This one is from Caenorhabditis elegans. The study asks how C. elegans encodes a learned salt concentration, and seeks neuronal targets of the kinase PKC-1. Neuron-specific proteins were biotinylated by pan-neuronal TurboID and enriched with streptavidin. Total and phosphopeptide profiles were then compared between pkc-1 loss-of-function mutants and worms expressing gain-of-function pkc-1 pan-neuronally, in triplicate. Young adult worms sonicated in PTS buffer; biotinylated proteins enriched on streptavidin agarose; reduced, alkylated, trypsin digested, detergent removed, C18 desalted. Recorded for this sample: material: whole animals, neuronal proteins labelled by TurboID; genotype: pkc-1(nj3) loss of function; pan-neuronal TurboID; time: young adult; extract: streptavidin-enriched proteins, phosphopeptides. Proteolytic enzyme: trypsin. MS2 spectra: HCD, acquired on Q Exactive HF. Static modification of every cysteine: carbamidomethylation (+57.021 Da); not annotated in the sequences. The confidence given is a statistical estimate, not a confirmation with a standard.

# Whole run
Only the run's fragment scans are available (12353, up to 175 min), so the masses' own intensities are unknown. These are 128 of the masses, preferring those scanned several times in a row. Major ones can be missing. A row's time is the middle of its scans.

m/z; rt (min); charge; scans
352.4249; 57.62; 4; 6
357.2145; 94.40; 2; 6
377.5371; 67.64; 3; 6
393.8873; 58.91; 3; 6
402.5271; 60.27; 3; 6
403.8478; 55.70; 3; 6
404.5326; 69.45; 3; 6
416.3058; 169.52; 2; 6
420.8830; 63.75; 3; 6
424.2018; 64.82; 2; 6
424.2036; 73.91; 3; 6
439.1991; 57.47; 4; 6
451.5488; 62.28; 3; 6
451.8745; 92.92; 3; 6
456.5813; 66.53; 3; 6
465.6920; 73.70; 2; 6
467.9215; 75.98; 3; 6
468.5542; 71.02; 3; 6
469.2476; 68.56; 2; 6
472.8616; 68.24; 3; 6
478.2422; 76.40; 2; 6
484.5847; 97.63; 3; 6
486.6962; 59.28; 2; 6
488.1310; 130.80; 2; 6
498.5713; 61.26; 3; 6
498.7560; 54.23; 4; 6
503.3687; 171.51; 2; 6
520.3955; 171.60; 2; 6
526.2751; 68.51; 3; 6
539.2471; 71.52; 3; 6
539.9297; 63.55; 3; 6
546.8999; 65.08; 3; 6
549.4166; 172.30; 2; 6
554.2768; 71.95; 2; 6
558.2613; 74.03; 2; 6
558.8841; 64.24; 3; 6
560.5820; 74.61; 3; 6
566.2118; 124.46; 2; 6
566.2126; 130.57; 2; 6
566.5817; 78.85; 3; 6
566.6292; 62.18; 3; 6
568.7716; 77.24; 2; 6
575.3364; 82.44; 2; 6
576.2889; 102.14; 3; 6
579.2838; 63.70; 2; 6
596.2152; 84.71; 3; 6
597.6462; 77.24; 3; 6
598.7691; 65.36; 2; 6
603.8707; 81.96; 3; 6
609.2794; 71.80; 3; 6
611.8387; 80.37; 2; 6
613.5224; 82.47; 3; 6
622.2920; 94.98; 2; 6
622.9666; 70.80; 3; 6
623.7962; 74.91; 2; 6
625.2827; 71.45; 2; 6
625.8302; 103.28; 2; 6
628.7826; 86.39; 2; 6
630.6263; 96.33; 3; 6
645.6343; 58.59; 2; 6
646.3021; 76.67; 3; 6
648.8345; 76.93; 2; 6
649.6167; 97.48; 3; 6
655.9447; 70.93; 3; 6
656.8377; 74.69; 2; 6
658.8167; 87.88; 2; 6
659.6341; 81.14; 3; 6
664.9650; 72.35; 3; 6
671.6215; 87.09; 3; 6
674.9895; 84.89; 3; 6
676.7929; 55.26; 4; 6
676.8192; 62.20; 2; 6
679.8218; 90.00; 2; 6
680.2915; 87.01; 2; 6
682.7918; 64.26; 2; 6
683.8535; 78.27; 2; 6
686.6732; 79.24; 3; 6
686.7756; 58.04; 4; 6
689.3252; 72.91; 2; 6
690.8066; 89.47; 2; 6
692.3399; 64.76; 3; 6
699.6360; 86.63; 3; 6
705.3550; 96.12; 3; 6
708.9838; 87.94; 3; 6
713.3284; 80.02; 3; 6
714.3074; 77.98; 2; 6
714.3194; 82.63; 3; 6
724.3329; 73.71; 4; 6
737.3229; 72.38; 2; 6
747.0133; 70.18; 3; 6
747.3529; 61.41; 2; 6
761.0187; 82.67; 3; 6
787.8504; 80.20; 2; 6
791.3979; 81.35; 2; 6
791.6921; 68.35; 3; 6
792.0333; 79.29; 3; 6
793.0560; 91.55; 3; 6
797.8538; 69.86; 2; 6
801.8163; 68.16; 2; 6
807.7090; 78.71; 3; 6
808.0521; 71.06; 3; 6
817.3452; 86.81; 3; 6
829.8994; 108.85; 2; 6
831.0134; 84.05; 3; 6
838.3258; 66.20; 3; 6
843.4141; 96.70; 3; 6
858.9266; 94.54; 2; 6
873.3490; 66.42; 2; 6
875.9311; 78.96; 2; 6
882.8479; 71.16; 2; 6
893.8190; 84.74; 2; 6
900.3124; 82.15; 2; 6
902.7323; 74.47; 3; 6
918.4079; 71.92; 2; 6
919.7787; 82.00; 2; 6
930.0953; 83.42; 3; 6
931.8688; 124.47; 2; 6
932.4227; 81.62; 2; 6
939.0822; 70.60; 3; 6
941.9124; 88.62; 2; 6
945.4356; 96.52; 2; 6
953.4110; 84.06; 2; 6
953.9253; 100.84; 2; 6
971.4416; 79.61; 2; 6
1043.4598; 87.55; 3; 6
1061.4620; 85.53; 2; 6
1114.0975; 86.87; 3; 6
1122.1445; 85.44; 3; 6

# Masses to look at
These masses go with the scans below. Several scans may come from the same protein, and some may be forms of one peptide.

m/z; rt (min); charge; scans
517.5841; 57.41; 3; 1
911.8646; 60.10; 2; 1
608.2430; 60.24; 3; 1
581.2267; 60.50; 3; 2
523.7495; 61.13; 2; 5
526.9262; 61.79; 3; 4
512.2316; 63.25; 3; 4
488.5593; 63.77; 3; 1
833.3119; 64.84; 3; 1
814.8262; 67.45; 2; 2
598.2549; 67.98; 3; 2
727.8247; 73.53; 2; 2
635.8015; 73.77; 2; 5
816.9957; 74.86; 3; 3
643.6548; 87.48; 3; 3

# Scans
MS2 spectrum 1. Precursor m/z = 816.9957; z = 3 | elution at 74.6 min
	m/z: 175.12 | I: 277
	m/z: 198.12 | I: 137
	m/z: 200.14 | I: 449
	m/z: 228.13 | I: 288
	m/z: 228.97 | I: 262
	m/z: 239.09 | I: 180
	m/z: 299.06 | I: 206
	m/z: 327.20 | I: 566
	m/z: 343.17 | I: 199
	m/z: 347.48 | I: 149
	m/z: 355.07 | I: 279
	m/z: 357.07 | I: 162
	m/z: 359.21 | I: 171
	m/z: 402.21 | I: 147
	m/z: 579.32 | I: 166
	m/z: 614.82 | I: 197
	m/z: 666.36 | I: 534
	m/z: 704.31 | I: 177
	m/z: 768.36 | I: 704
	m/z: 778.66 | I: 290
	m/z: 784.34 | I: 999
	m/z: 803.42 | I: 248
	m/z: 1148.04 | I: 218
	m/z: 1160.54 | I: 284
Ion assignments:
175.12	y1
579.32	y5
666.36	y6
803.42	y7
402.21	y7^2
1160.54	y11
784.34	y14^2
343.17	b3
Candidate: RADS[Phospho]EENDEYGGENHSFSAVR
Match confidence: 80%
Alternatives: RADSEENDEY[Phospho]GGENHSFSAVR 5%
Localization is not certain.

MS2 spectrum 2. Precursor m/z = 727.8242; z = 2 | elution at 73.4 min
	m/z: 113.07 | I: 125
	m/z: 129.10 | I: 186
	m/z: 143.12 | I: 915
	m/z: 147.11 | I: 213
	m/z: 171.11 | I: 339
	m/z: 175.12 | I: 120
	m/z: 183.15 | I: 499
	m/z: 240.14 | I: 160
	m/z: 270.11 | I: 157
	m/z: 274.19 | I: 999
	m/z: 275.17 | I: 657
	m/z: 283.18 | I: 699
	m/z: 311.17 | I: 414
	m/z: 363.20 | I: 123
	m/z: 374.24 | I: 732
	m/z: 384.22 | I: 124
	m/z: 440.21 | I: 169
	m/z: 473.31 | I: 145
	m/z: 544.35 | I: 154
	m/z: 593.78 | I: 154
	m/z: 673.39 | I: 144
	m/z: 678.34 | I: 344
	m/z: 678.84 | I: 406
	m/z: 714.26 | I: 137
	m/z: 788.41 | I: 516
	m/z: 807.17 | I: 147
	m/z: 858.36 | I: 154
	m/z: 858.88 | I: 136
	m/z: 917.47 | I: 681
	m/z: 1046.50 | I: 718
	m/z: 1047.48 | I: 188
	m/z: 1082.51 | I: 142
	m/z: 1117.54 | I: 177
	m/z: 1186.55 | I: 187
Ion assignments:
147.11	y1
275.17	y3
374.24	y4
473.31	y5
544.35	y6
673.39	y7
788.41	y8
917.47	y9
1046.50	y10
1117.54	y11
171.11	b2
129.10	y1-H2O
1186.55	y12-H3PO4
593.78	y12-H3PO4^2
240.14	b3-H3PO4
311.17	b4-H3PO4
440.21	b5-H3PO4
1082.51	b11-H3PO4
143.12	a2
678.84	prec-H3PO4^2
Candidate: AVS[Phospho]AEEDEAVVGAK
Match confidence: 99%

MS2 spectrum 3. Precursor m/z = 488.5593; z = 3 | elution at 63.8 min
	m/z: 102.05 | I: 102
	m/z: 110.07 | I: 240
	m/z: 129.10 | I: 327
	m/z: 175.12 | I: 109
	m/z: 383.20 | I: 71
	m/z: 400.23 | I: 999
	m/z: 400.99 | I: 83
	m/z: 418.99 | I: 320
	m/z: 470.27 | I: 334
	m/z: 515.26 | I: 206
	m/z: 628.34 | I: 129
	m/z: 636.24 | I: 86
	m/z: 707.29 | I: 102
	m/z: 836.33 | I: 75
Ion assignments:
175.12	y1
400.23	y3
515.26	y4
628.34	y5
707.29	b6
836.33	b7
383.20	y3-NH3
102.05	imm. E
Candidate: TRS[Phospho]PNAELDPQR
Match confidence: 90%
Alternatives: T[Phospho]RSPNAELDPQR 10%
Localization is not certain.

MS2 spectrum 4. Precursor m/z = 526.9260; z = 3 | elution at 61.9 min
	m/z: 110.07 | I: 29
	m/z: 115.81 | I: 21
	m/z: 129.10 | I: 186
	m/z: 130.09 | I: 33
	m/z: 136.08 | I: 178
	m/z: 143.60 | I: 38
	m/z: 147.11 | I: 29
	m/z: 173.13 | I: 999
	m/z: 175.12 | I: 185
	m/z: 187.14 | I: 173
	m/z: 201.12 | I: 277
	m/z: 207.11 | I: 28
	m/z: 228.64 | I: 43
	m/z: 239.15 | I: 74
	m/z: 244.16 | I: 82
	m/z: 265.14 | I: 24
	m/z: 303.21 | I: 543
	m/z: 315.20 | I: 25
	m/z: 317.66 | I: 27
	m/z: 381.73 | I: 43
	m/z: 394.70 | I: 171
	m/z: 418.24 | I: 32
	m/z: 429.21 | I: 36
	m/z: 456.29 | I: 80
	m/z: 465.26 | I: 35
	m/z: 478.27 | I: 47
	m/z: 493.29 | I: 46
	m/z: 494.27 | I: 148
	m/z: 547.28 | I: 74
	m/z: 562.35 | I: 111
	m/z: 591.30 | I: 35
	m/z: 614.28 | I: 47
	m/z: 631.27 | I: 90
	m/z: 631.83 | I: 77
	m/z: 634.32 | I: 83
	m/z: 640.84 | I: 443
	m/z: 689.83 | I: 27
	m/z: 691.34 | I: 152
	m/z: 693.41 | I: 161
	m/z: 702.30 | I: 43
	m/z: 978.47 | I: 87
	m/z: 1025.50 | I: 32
Ion assignments:
175.12	y1
303.21	y2
418.24	y3
547.28	y4
634.32	y5
317.66	y5^2
691.34	y6
394.70	y7^2
689.83	y12^2
201.12	b2
456.29	b4
143.60	y2-NH3^2
265.14	y4-H2O^2
429.21	y8-H3PO4^2
1025.50	y10-H3PO4
591.30	y11-H3PO4^2
640.84	y12-H3PO4^2
693.41	b7-H3PO4
173.13	a2
494.27	prec-H3PO4^3
614.28	internal PGSEDK
Candidate: SLVRPAS[Phospho]PGSEDKR
Match confidence: 99%

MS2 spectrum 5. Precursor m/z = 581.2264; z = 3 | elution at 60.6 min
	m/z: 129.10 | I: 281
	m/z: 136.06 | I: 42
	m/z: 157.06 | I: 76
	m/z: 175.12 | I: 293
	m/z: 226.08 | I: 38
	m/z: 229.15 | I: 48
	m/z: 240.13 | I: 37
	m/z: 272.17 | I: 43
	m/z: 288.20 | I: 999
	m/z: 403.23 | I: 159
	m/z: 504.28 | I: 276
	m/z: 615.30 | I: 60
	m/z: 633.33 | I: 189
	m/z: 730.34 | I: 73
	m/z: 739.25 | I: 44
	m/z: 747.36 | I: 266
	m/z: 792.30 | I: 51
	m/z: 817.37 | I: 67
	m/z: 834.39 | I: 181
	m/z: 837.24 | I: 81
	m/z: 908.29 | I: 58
Ion assignments:
175.12	y1
288.20	y2
403.23	y3
504.28	y4
633.33	y5
747.36	y6
834.39	y7
837.24	b7
908.29	b8
615.30	y5-H2O
730.34	y6-NH3
817.37	y7-NH3
739.25	b7-H3PO4
Candidate: DSS[Phospho]HDTNASNETDIR
Match confidence: 55%
Alternatives: DS[Phospho]SHDTNASNETDIR 25%; DSSHDT[Phospho]NASNETDIR 15%
Localization is not certain.

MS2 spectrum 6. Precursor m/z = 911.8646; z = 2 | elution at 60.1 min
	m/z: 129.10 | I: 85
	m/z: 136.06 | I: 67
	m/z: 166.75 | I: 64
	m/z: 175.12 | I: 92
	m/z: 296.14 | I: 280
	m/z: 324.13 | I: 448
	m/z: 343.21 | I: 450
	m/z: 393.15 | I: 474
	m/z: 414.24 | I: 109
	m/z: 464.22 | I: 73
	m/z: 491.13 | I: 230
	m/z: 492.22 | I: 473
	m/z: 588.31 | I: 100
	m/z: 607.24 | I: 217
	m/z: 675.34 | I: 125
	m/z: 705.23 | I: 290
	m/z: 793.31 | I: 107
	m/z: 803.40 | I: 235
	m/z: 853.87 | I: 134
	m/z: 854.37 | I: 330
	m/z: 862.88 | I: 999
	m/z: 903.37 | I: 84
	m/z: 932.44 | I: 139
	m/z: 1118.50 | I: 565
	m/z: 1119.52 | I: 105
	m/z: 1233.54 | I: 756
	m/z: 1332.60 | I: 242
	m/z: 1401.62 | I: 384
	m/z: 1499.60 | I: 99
Ion assignments:
175.12	y1
343.21	y3
414.24	y4
588.31	y6
675.34	y7
803.40	y8
932.44	y9
1118.50	y11
1233.54	y12
1332.60	y13
1499.60	y14
324.13	b3
491.13	b4
705.23	b6
1401.62	y14-H3PO4
393.15	b4-H3PO4
492.22	b5-H3PO4
607.24	b6-H3PO4
793.31	b8-H3PO4
296.14	a3
862.88	prec-H3PO4^2
Candidate: [Acetyl]-SGHS[Phospho]VDGEEQSSSAPAR
Match confidence: 99%

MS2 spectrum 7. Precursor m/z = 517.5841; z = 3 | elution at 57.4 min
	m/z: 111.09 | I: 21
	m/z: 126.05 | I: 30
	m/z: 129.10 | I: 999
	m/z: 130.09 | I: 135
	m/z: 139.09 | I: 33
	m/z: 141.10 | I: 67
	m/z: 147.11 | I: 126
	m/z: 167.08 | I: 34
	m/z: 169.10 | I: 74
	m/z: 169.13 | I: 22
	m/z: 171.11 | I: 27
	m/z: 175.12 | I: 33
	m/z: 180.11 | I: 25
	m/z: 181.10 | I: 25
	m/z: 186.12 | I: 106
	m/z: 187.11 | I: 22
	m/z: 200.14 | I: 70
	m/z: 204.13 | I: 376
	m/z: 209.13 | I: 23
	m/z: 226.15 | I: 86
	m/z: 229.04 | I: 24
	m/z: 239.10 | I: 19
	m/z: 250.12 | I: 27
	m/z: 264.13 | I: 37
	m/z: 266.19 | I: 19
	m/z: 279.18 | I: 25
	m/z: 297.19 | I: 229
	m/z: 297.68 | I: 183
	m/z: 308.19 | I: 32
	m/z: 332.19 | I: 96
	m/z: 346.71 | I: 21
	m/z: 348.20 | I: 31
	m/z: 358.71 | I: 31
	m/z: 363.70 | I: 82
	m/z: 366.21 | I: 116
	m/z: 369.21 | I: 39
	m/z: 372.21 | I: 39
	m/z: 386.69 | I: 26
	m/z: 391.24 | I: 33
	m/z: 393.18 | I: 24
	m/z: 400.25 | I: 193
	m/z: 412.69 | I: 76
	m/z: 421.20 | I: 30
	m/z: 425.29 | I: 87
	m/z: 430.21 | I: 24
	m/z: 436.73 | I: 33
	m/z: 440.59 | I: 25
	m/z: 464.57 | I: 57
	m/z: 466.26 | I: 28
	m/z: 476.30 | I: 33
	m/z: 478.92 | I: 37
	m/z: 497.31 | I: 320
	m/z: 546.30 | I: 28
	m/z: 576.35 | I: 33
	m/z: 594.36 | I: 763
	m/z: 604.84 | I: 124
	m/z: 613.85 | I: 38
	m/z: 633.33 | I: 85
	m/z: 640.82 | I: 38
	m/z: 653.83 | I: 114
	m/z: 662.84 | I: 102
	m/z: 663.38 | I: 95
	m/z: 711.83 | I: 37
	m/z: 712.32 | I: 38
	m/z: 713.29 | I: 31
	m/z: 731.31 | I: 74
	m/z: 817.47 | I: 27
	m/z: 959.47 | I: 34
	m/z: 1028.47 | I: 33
Ion assignments:
147.11	y1
204.13	y2
400.25	y4
497.31	y5
594.36	y6
297.68	y6^2
711.83	y13^2
226.15	b2
297.19	b3
425.29	b4
129.10	y1-H2O
130.09	y1-NH3
186.12	y2-H2O
187.11	y2-NH3
663.38	y7-H3PO4
332.19	y7-H3PO4^2
1028.47	y10-H3PO4
662.84	y13-H3PO4^2
209.13	b2-NH3
279.18	b3-H2O
346.71	b7-H3PO4^2
386.69	b7-H2O^2
430.21	b8-H3PO4^2
653.83	b13-H3PO4^2
141.10	internal PA-CO
169.10	internal PA
200.14	internal AK
391.24	internal PPPV
Candidate: KPAKS[Phospho]PTS[Phospho]PPPVGK
Match confidence: 95%

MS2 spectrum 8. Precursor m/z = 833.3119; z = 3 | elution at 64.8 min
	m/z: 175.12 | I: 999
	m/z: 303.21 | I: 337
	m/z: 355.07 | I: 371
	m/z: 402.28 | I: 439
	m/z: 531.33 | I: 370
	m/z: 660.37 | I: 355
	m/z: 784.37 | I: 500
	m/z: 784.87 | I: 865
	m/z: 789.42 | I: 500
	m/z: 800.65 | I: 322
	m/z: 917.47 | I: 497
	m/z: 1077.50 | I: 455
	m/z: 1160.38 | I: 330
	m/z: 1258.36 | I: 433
Ion assignments:
175.12	y1
303.21	y2
402.28	y3
531.33	y4
660.37	y5
789.42	y6
917.47	y7
1077.50	y8
1258.36	b10
1160.38	b10-H3PO4
800.65	prec-H3PO4^3
Candidate: KEES[Phospho]DDDDEDYCQEEEVKR
Match confidence: 99%

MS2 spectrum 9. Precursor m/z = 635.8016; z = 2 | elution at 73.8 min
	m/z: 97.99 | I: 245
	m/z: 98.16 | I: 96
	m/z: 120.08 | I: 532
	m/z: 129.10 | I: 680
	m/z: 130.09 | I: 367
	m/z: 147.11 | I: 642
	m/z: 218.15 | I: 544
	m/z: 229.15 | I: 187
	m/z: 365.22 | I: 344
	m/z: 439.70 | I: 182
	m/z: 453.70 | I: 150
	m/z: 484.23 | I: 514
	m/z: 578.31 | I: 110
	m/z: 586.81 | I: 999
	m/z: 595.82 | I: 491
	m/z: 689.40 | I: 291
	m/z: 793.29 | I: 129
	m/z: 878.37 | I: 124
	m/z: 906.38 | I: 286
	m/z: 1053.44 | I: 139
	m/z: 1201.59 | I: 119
Ion assignments:
147.11	y1
218.15	y2
365.22	y3
689.40	y6
793.29	b7
906.38	b8
453.70	b8^2
1053.44	b9
129.10	y1-H2O
130.09	y1-NH3
484.23	b5-H3PO4
586.81	prec-H3PO4^2
120.08	imm. F
Candidate: SGRNS[Phospho]PNIFAK
Match confidence: 90%
Alternatives: S[Phospho]GRNSPNIFAK 5%
Localization is not certain.

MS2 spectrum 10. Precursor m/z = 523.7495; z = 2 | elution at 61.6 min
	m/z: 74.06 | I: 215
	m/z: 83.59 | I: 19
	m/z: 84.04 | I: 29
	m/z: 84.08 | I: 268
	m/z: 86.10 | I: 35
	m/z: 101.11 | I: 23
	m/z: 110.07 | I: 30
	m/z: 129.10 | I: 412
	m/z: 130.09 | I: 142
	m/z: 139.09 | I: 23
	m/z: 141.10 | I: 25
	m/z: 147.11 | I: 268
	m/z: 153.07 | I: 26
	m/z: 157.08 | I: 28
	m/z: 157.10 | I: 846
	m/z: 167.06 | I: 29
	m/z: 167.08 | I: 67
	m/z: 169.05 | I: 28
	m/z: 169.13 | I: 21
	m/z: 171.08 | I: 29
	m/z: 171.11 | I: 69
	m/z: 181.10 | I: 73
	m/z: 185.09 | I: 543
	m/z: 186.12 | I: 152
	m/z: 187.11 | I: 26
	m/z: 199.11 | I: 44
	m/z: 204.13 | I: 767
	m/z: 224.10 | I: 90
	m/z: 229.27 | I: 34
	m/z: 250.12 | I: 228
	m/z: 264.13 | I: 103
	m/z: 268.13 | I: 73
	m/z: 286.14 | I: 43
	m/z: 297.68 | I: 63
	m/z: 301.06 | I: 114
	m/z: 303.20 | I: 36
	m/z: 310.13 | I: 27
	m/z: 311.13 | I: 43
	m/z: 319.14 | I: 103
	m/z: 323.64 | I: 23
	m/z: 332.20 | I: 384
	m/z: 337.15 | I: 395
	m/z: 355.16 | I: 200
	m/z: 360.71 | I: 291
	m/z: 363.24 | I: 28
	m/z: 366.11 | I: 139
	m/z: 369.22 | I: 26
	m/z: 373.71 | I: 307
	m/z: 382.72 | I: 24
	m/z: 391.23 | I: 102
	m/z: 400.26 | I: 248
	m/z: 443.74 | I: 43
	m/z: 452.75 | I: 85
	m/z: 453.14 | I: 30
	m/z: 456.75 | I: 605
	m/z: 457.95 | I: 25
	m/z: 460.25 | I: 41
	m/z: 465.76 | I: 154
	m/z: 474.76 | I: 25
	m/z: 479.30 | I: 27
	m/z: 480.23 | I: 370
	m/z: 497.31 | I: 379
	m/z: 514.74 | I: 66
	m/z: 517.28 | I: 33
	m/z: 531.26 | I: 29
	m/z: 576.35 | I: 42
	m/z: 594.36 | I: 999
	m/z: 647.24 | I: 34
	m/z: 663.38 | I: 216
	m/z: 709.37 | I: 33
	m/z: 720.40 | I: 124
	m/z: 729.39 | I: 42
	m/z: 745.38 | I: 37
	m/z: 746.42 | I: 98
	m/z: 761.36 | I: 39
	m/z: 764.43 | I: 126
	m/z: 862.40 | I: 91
Relative to scan 7, the neutral mass is about 504.25 Da lighter. The peaks in common include scan 7's y1, y2, y4, y5, y6 and y6^2.
Ion assignments:
147.11	y1
204.13	y2
303.20	y3
400.26	y4
497.31	y5
594.36	y6
297.68	y6^2
761.36	y7
862.40	y8
480.23	y9^2
185.09	b2
286.14	b3
453.14	b4
647.24	b6
129.10	y1-H2O
130.09	y1-NH3
186.12	y2-H2O
187.11	y2-NH3
663.38	y7-H3PO4
332.20	y7-H3PO4^2
764.43	y8-H3PO4
382.72	y8-H3PO4^2
167.08	b2-H2O
268.13	b3-H2O
355.16	b4-H3PO4
745.38	b8-H3PO4
157.10	a2
474.76	prec-H3PO4^2
514.74	prec-H2O^2
171.11	internal PT-CO
181.10	internal PT-H2O
199.11	internal PT
366.11	internal PTS[Phospho]
391.23	internal PPPV
74.06	imm. T
84.08	imm. K-NH3
101.11	imm. K
Candidate: SPTS[Phospho]PPPVGK
Match confidence: 99%

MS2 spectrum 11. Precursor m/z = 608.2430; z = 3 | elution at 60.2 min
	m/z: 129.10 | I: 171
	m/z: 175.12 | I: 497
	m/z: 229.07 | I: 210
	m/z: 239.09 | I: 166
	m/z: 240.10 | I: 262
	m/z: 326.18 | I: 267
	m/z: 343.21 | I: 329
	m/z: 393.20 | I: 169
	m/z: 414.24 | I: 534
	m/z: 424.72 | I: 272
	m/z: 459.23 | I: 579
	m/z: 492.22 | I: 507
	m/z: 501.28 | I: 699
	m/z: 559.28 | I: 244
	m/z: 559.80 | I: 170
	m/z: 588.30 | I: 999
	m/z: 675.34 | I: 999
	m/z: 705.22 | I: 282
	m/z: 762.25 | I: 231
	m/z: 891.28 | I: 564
Ion assignments:
175.12	y1
343.21	y3
414.24	y4
501.28	y5
588.30	y6
675.34	y7
705.22	b6
762.25	b7
891.28	b8
326.18	y3-NH3
393.20	y8-H2O^2
492.22	b5-H3PO4
Candidate: [Acetyl]-SGHS[Phospho]VDGEEQSSSAPAR
Match confidence: 45%
Alternatives: [Acetyl]-S[Phospho]GHSVDGEEQSSSAPAR 40%
Localization is not certain.

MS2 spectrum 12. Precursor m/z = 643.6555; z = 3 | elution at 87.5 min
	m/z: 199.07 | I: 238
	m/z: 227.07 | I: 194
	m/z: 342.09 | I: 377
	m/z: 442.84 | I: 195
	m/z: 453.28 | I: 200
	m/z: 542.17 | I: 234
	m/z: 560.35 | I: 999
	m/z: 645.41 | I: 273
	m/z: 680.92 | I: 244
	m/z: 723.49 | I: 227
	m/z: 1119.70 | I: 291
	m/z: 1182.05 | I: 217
Ion assignments:
723.49	y6
1119.70	y10
560.35	y10^2
645.41	y12^2
680.92	y13^2
227.07	b2-H3PO4
342.09	b3-H3PO4
542.17	b5-H3PO4
Candidate: [Acetyl]-S[Phospho]DDEAAVPGNKPIRLPK
Match confidence: 90%

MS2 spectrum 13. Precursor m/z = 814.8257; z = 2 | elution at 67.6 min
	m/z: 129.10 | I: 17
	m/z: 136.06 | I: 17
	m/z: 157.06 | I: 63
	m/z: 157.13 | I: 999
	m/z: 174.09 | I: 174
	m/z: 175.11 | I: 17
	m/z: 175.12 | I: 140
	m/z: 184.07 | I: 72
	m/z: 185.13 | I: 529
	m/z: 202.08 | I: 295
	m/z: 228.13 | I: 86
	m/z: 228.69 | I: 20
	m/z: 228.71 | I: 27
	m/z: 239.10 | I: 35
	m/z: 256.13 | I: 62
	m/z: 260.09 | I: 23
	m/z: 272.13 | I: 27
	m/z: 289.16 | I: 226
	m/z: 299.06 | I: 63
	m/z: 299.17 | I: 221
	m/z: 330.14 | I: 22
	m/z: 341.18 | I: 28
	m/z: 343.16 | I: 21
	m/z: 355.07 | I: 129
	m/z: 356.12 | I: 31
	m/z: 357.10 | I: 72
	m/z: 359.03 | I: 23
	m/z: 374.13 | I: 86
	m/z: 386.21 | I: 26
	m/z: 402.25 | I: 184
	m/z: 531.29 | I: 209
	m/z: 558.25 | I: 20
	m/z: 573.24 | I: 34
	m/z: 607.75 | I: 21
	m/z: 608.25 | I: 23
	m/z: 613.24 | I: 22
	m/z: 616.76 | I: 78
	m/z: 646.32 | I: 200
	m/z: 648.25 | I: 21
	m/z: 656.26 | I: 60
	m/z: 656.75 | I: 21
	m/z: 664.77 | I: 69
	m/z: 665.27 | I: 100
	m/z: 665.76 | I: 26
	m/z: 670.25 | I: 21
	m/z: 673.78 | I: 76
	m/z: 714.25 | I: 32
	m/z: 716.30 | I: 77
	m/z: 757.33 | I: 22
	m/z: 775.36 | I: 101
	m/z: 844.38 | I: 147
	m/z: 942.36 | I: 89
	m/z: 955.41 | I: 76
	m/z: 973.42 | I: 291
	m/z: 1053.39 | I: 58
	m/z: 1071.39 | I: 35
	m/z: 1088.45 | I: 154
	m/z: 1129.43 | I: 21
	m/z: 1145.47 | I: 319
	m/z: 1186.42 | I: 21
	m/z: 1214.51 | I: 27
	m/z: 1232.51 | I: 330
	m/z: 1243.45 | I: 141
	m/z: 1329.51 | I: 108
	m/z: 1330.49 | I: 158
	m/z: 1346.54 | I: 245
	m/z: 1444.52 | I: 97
Ion assignments:
175.12	y1
289.16	y2
402.25	y3
531.29	y4
646.32	y5
775.36	y6
942.36	y7
1071.39	y8
1186.42	y9
1243.45	y10
1330.49	y11
1444.52	y12
185.13	b2
299.17	b3
386.21	b4
558.25	b6
272.13	y2-NH3
844.38	y7-H3PO4
973.42	y8-H3PO4
1053.39	y8-H2O
1088.45	y9-H3PO4
1145.47	y10-H3PO4
573.24	y10-H3PO4^2
1232.51	y11-H3PO4
616.76	y11-H3PO4^2
1346.54	y12-H3PO4
673.78	y12-H3PO4^2
714.25	y12-NH3^2
1129.43	b11-H3PO4
157.13	a2
174.09	internal NS-CO
184.07	internal NS-H2O
202.08	internal NS
228.13	internal IN
260.09	internal SGD
374.13	internal NSGD
Candidate: AINSGDES[Phospho]EDELNR
Match confidence: 99%

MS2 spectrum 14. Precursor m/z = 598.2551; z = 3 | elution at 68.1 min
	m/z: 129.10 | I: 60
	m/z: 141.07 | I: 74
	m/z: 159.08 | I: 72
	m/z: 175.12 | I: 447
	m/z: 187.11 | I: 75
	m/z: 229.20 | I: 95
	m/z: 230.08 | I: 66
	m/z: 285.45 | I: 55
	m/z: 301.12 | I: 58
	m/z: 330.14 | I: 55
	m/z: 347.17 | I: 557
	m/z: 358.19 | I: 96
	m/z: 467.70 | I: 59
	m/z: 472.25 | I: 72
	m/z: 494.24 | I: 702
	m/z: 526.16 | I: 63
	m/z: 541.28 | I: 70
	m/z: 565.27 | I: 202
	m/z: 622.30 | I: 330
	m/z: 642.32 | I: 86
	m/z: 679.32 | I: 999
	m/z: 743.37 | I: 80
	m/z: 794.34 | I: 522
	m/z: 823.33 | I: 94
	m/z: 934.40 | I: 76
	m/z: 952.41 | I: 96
Ion assignments:
175.12	y1
347.17	y3
494.24	y4
565.27	y5
622.30	y6
679.32	y7
794.34	y8
952.41	y10
472.25	b4
330.14	y3-NH3
934.40	y10-H2O
467.70	y10-H2O^2
541.28	b5-H3PO4
642.32	b6-H3PO4
743.37	b7-H3PO4
823.33	b7-H2O
141.07	internal TG-H2O
159.08	internal TG
230.08	internal DGG
301.12	internal DGGA
Candidate: ISRDS[Phospho]TTGTDGGAFGDR
Match confidence: 65%
Alternatives: IS[Phospho]RDSTTGTDGGAFGDR 15%; ISRDST[Phospho]TGTDGGAFGDR 10%; ISRDSTT[Phospho]GTDGGAFGDR 5%
Localization is not certain.

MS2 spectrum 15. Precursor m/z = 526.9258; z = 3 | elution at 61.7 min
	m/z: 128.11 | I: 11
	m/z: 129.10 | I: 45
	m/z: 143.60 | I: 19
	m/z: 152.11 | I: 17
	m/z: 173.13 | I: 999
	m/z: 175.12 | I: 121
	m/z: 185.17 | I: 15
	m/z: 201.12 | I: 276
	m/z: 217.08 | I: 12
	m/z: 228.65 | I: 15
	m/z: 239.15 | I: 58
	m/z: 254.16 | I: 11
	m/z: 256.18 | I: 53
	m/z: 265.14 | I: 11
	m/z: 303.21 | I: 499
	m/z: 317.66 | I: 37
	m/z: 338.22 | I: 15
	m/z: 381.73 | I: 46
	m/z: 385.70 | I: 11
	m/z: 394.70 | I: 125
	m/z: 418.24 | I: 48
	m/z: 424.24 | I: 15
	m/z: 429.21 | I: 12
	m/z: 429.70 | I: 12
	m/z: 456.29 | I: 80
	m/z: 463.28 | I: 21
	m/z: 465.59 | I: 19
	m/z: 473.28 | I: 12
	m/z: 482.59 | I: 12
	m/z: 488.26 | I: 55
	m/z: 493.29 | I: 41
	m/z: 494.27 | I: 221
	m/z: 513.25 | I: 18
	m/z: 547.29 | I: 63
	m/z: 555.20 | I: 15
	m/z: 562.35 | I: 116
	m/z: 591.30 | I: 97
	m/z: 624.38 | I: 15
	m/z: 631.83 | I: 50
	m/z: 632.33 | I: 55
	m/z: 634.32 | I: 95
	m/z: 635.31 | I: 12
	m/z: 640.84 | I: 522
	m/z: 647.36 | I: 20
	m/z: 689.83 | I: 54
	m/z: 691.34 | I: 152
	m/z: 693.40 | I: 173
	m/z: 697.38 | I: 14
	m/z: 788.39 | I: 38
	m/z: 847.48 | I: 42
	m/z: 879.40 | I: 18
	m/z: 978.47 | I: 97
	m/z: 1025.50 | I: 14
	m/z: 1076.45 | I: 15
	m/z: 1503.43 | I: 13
The same precursor as scan 4 and at about the same time. Recurring here: scan 4's y2, y3, y4, y5, y5^2, y6, y7^2 and y12^2.
Ion assignments:
175.12	y1
303.21	y2
152.11	y2^2
418.24	y3
547.29	y4
634.32	y5
317.66	y5^2
691.34	y6
788.39	y7
394.70	y7^2
689.83	y12^2
201.12	b2
456.29	b4
228.65	b4^2
624.38	b6
143.60	y2-NH3^2
265.14	y4-H2O^2
385.70	y7-H2O^2
429.21	y8-H3PO4^2
1025.50	y10-H3PO4
513.25	y10-H3PO4^2
591.30	y11-H3PO4^2
640.84	y12-H3PO4^2
697.38	y13-H3PO4^2
693.40	b7-H3PO4
847.48	b9-H3PO4
424.24	b9-H3PO4^2
173.13	a2
494.27	prec-H3PO4^3
217.08	internal SE
254.16	internal RP
256.18	internal VR
429.70	y8-H3PO4^2 M+1
Candidate: SLVRPAS[Phospho]PGSEDKR
Match confidence: 99%

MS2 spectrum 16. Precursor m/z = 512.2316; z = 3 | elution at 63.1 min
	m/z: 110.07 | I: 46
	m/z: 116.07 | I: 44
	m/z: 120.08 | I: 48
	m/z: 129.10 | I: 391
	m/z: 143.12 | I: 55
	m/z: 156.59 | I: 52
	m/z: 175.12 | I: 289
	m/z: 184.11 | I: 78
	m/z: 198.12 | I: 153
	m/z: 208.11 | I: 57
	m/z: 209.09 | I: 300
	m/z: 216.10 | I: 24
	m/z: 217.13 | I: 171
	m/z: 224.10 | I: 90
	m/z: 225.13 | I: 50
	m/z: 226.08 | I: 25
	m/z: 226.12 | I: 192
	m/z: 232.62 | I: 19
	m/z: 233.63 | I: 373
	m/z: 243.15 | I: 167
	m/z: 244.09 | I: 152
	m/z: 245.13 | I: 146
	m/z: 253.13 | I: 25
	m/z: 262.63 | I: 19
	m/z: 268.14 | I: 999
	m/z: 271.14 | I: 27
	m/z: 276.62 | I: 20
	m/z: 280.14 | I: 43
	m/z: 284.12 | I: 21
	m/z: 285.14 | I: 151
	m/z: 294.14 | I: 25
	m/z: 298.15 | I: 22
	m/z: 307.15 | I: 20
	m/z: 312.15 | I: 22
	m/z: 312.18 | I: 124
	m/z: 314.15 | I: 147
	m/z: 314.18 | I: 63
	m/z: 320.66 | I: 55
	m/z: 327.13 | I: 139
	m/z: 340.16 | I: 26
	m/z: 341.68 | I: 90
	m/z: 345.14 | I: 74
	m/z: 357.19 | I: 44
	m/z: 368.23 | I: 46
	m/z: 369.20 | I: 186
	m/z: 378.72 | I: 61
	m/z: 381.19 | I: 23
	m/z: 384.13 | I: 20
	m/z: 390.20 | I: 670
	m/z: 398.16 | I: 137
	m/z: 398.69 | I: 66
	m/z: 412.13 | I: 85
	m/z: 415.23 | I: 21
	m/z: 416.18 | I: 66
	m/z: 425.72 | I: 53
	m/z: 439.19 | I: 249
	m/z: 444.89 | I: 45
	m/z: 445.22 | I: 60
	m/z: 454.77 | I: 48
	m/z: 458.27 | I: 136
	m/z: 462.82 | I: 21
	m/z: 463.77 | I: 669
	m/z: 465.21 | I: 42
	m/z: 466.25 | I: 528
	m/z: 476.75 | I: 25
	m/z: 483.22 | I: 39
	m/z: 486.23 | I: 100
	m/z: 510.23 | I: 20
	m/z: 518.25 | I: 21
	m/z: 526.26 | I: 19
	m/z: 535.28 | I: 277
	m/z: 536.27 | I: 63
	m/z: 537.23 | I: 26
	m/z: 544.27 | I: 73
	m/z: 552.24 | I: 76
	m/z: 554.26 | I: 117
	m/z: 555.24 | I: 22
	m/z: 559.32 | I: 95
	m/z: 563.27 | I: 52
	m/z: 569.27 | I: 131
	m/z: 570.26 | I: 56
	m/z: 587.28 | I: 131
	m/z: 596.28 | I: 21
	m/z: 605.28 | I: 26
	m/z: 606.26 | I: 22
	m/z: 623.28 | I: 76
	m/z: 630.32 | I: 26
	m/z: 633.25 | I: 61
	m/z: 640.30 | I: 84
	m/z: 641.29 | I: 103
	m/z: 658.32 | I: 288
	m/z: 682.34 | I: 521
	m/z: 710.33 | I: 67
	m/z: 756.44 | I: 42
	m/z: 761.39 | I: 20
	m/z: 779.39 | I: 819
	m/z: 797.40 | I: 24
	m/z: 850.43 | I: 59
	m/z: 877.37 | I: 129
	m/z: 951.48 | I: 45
Ion assignments:
175.12	y1
312.18	y2
156.59	y2^2
369.20	y3
466.25	y4
233.63	y4^2
633.25	y5
877.37	y7
439.19	y7^2
243.15	b2
357.19	b3
486.23	b4
587.28	b5
294.14	b5^2
658.32	b6
535.28	y5-H3PO4
268.14	y5-H3PO4^2
682.34	y6-H3PO4
341.68	y6-H3PO4^2
779.39	y7-H3PO4
390.20	y7-H3PO4^2
850.43	y8-H3PO4
425.72	y8-H3PO4^2
951.48	y9-H3PO4
225.13	b2-H2O
226.12	b2-NH3
340.16	b3-NH3
569.27	b5-H2O
570.26	b5-NH3
285.14	b5-H2O^2
640.30	b6-H2O
641.29	b6-NH3
320.66	b6-H2O^2
563.27	b11-H3PO4^2
630.32	a6
216.10	internal NE-CO
217.13	internal PF-CO
226.08	internal NE-H2O
244.09	internal NE
245.13	internal PF
327.13	internal NET-H2O
345.14	internal NET
412.13	internal PFS[Phospho]
416.18	internal NETA
110.07	imm. H
120.08	imm. F
Candidate: NKNETAPFS[Phospho]PGHR
Match confidence: 98%

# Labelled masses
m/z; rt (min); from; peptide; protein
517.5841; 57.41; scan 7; KPAKS[Phospho]PTS[Phospho]PPPVGK; a variant or close relative of unc-73
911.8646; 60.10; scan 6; [Acetyl]-SGHS[Phospho]VDGEEQSSSAPAR; ubr-5
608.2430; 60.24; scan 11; [Acetyl]-SGHS[Phospho]VDGEEQSSSAPAR (site uncertain); ubr-5
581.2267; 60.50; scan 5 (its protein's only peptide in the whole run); DSS[Phospho]HDTNASNETDIR (site uncertain); maco-1 (rests on one peptide)
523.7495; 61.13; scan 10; SPTS[Phospho]PPPVGK; a variant or close relative of unc-73
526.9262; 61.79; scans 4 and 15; SLVRPAS[Phospho]PGSEDKR; ubr-5
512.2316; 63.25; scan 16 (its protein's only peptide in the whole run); NKNETAPFS[Phospho]PGHR; Caprin-1_dimer domain-containing protein (O02040) (rests on one peptide)
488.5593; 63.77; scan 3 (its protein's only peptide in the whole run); TRS[Phospho]PNAELDPQR (site uncertain); Protein kinase domain-containing protein (A0A1N7SZF6) (rests on one peptide)
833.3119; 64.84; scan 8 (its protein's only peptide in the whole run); KEES[Phospho]DDDDEDYCQEEEVKR; ssl-1 (rests on one peptide)
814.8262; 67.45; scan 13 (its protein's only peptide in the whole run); AINSGDES[Phospho]EDELNR; pdzd-8 (rests on one peptide)
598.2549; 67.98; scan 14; ISRDS[Phospho]TTGTDGGAFGDR (site uncertain); lfi-1
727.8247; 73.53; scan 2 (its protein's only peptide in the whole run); AVS[Phospho]AEEDEAVVGAK; ARC105/Med15 mediator subunit C-terminal domain-containing protein (Q9XW73) (rests on one peptide)
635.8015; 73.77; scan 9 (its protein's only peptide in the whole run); SGRNS[Phospho]PNIFAK (site uncertain); unc-84 (rests on one peptide)
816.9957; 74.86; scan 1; RADS[Phospho]EENDEYGGENHSFSAVR (site uncertain); ubr-5
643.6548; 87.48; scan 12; [Acetyl]-S[Phospho]DDEAAVPGNKPIRLPK; syf-3

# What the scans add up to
- Scans 1, 4, 6, 11 and 15: 3 peptides of E3 ubiquitin-protein ligase UBR5 (ubr-5, G5EDT9). These scans cover residues 2-18, 1051-1071 and 2053-2066 of its 2944 residues.
- Scans 7 and 10: 2 peptides of Triple functional domain protein (unc-73, H2KYM4) or of its close relatives.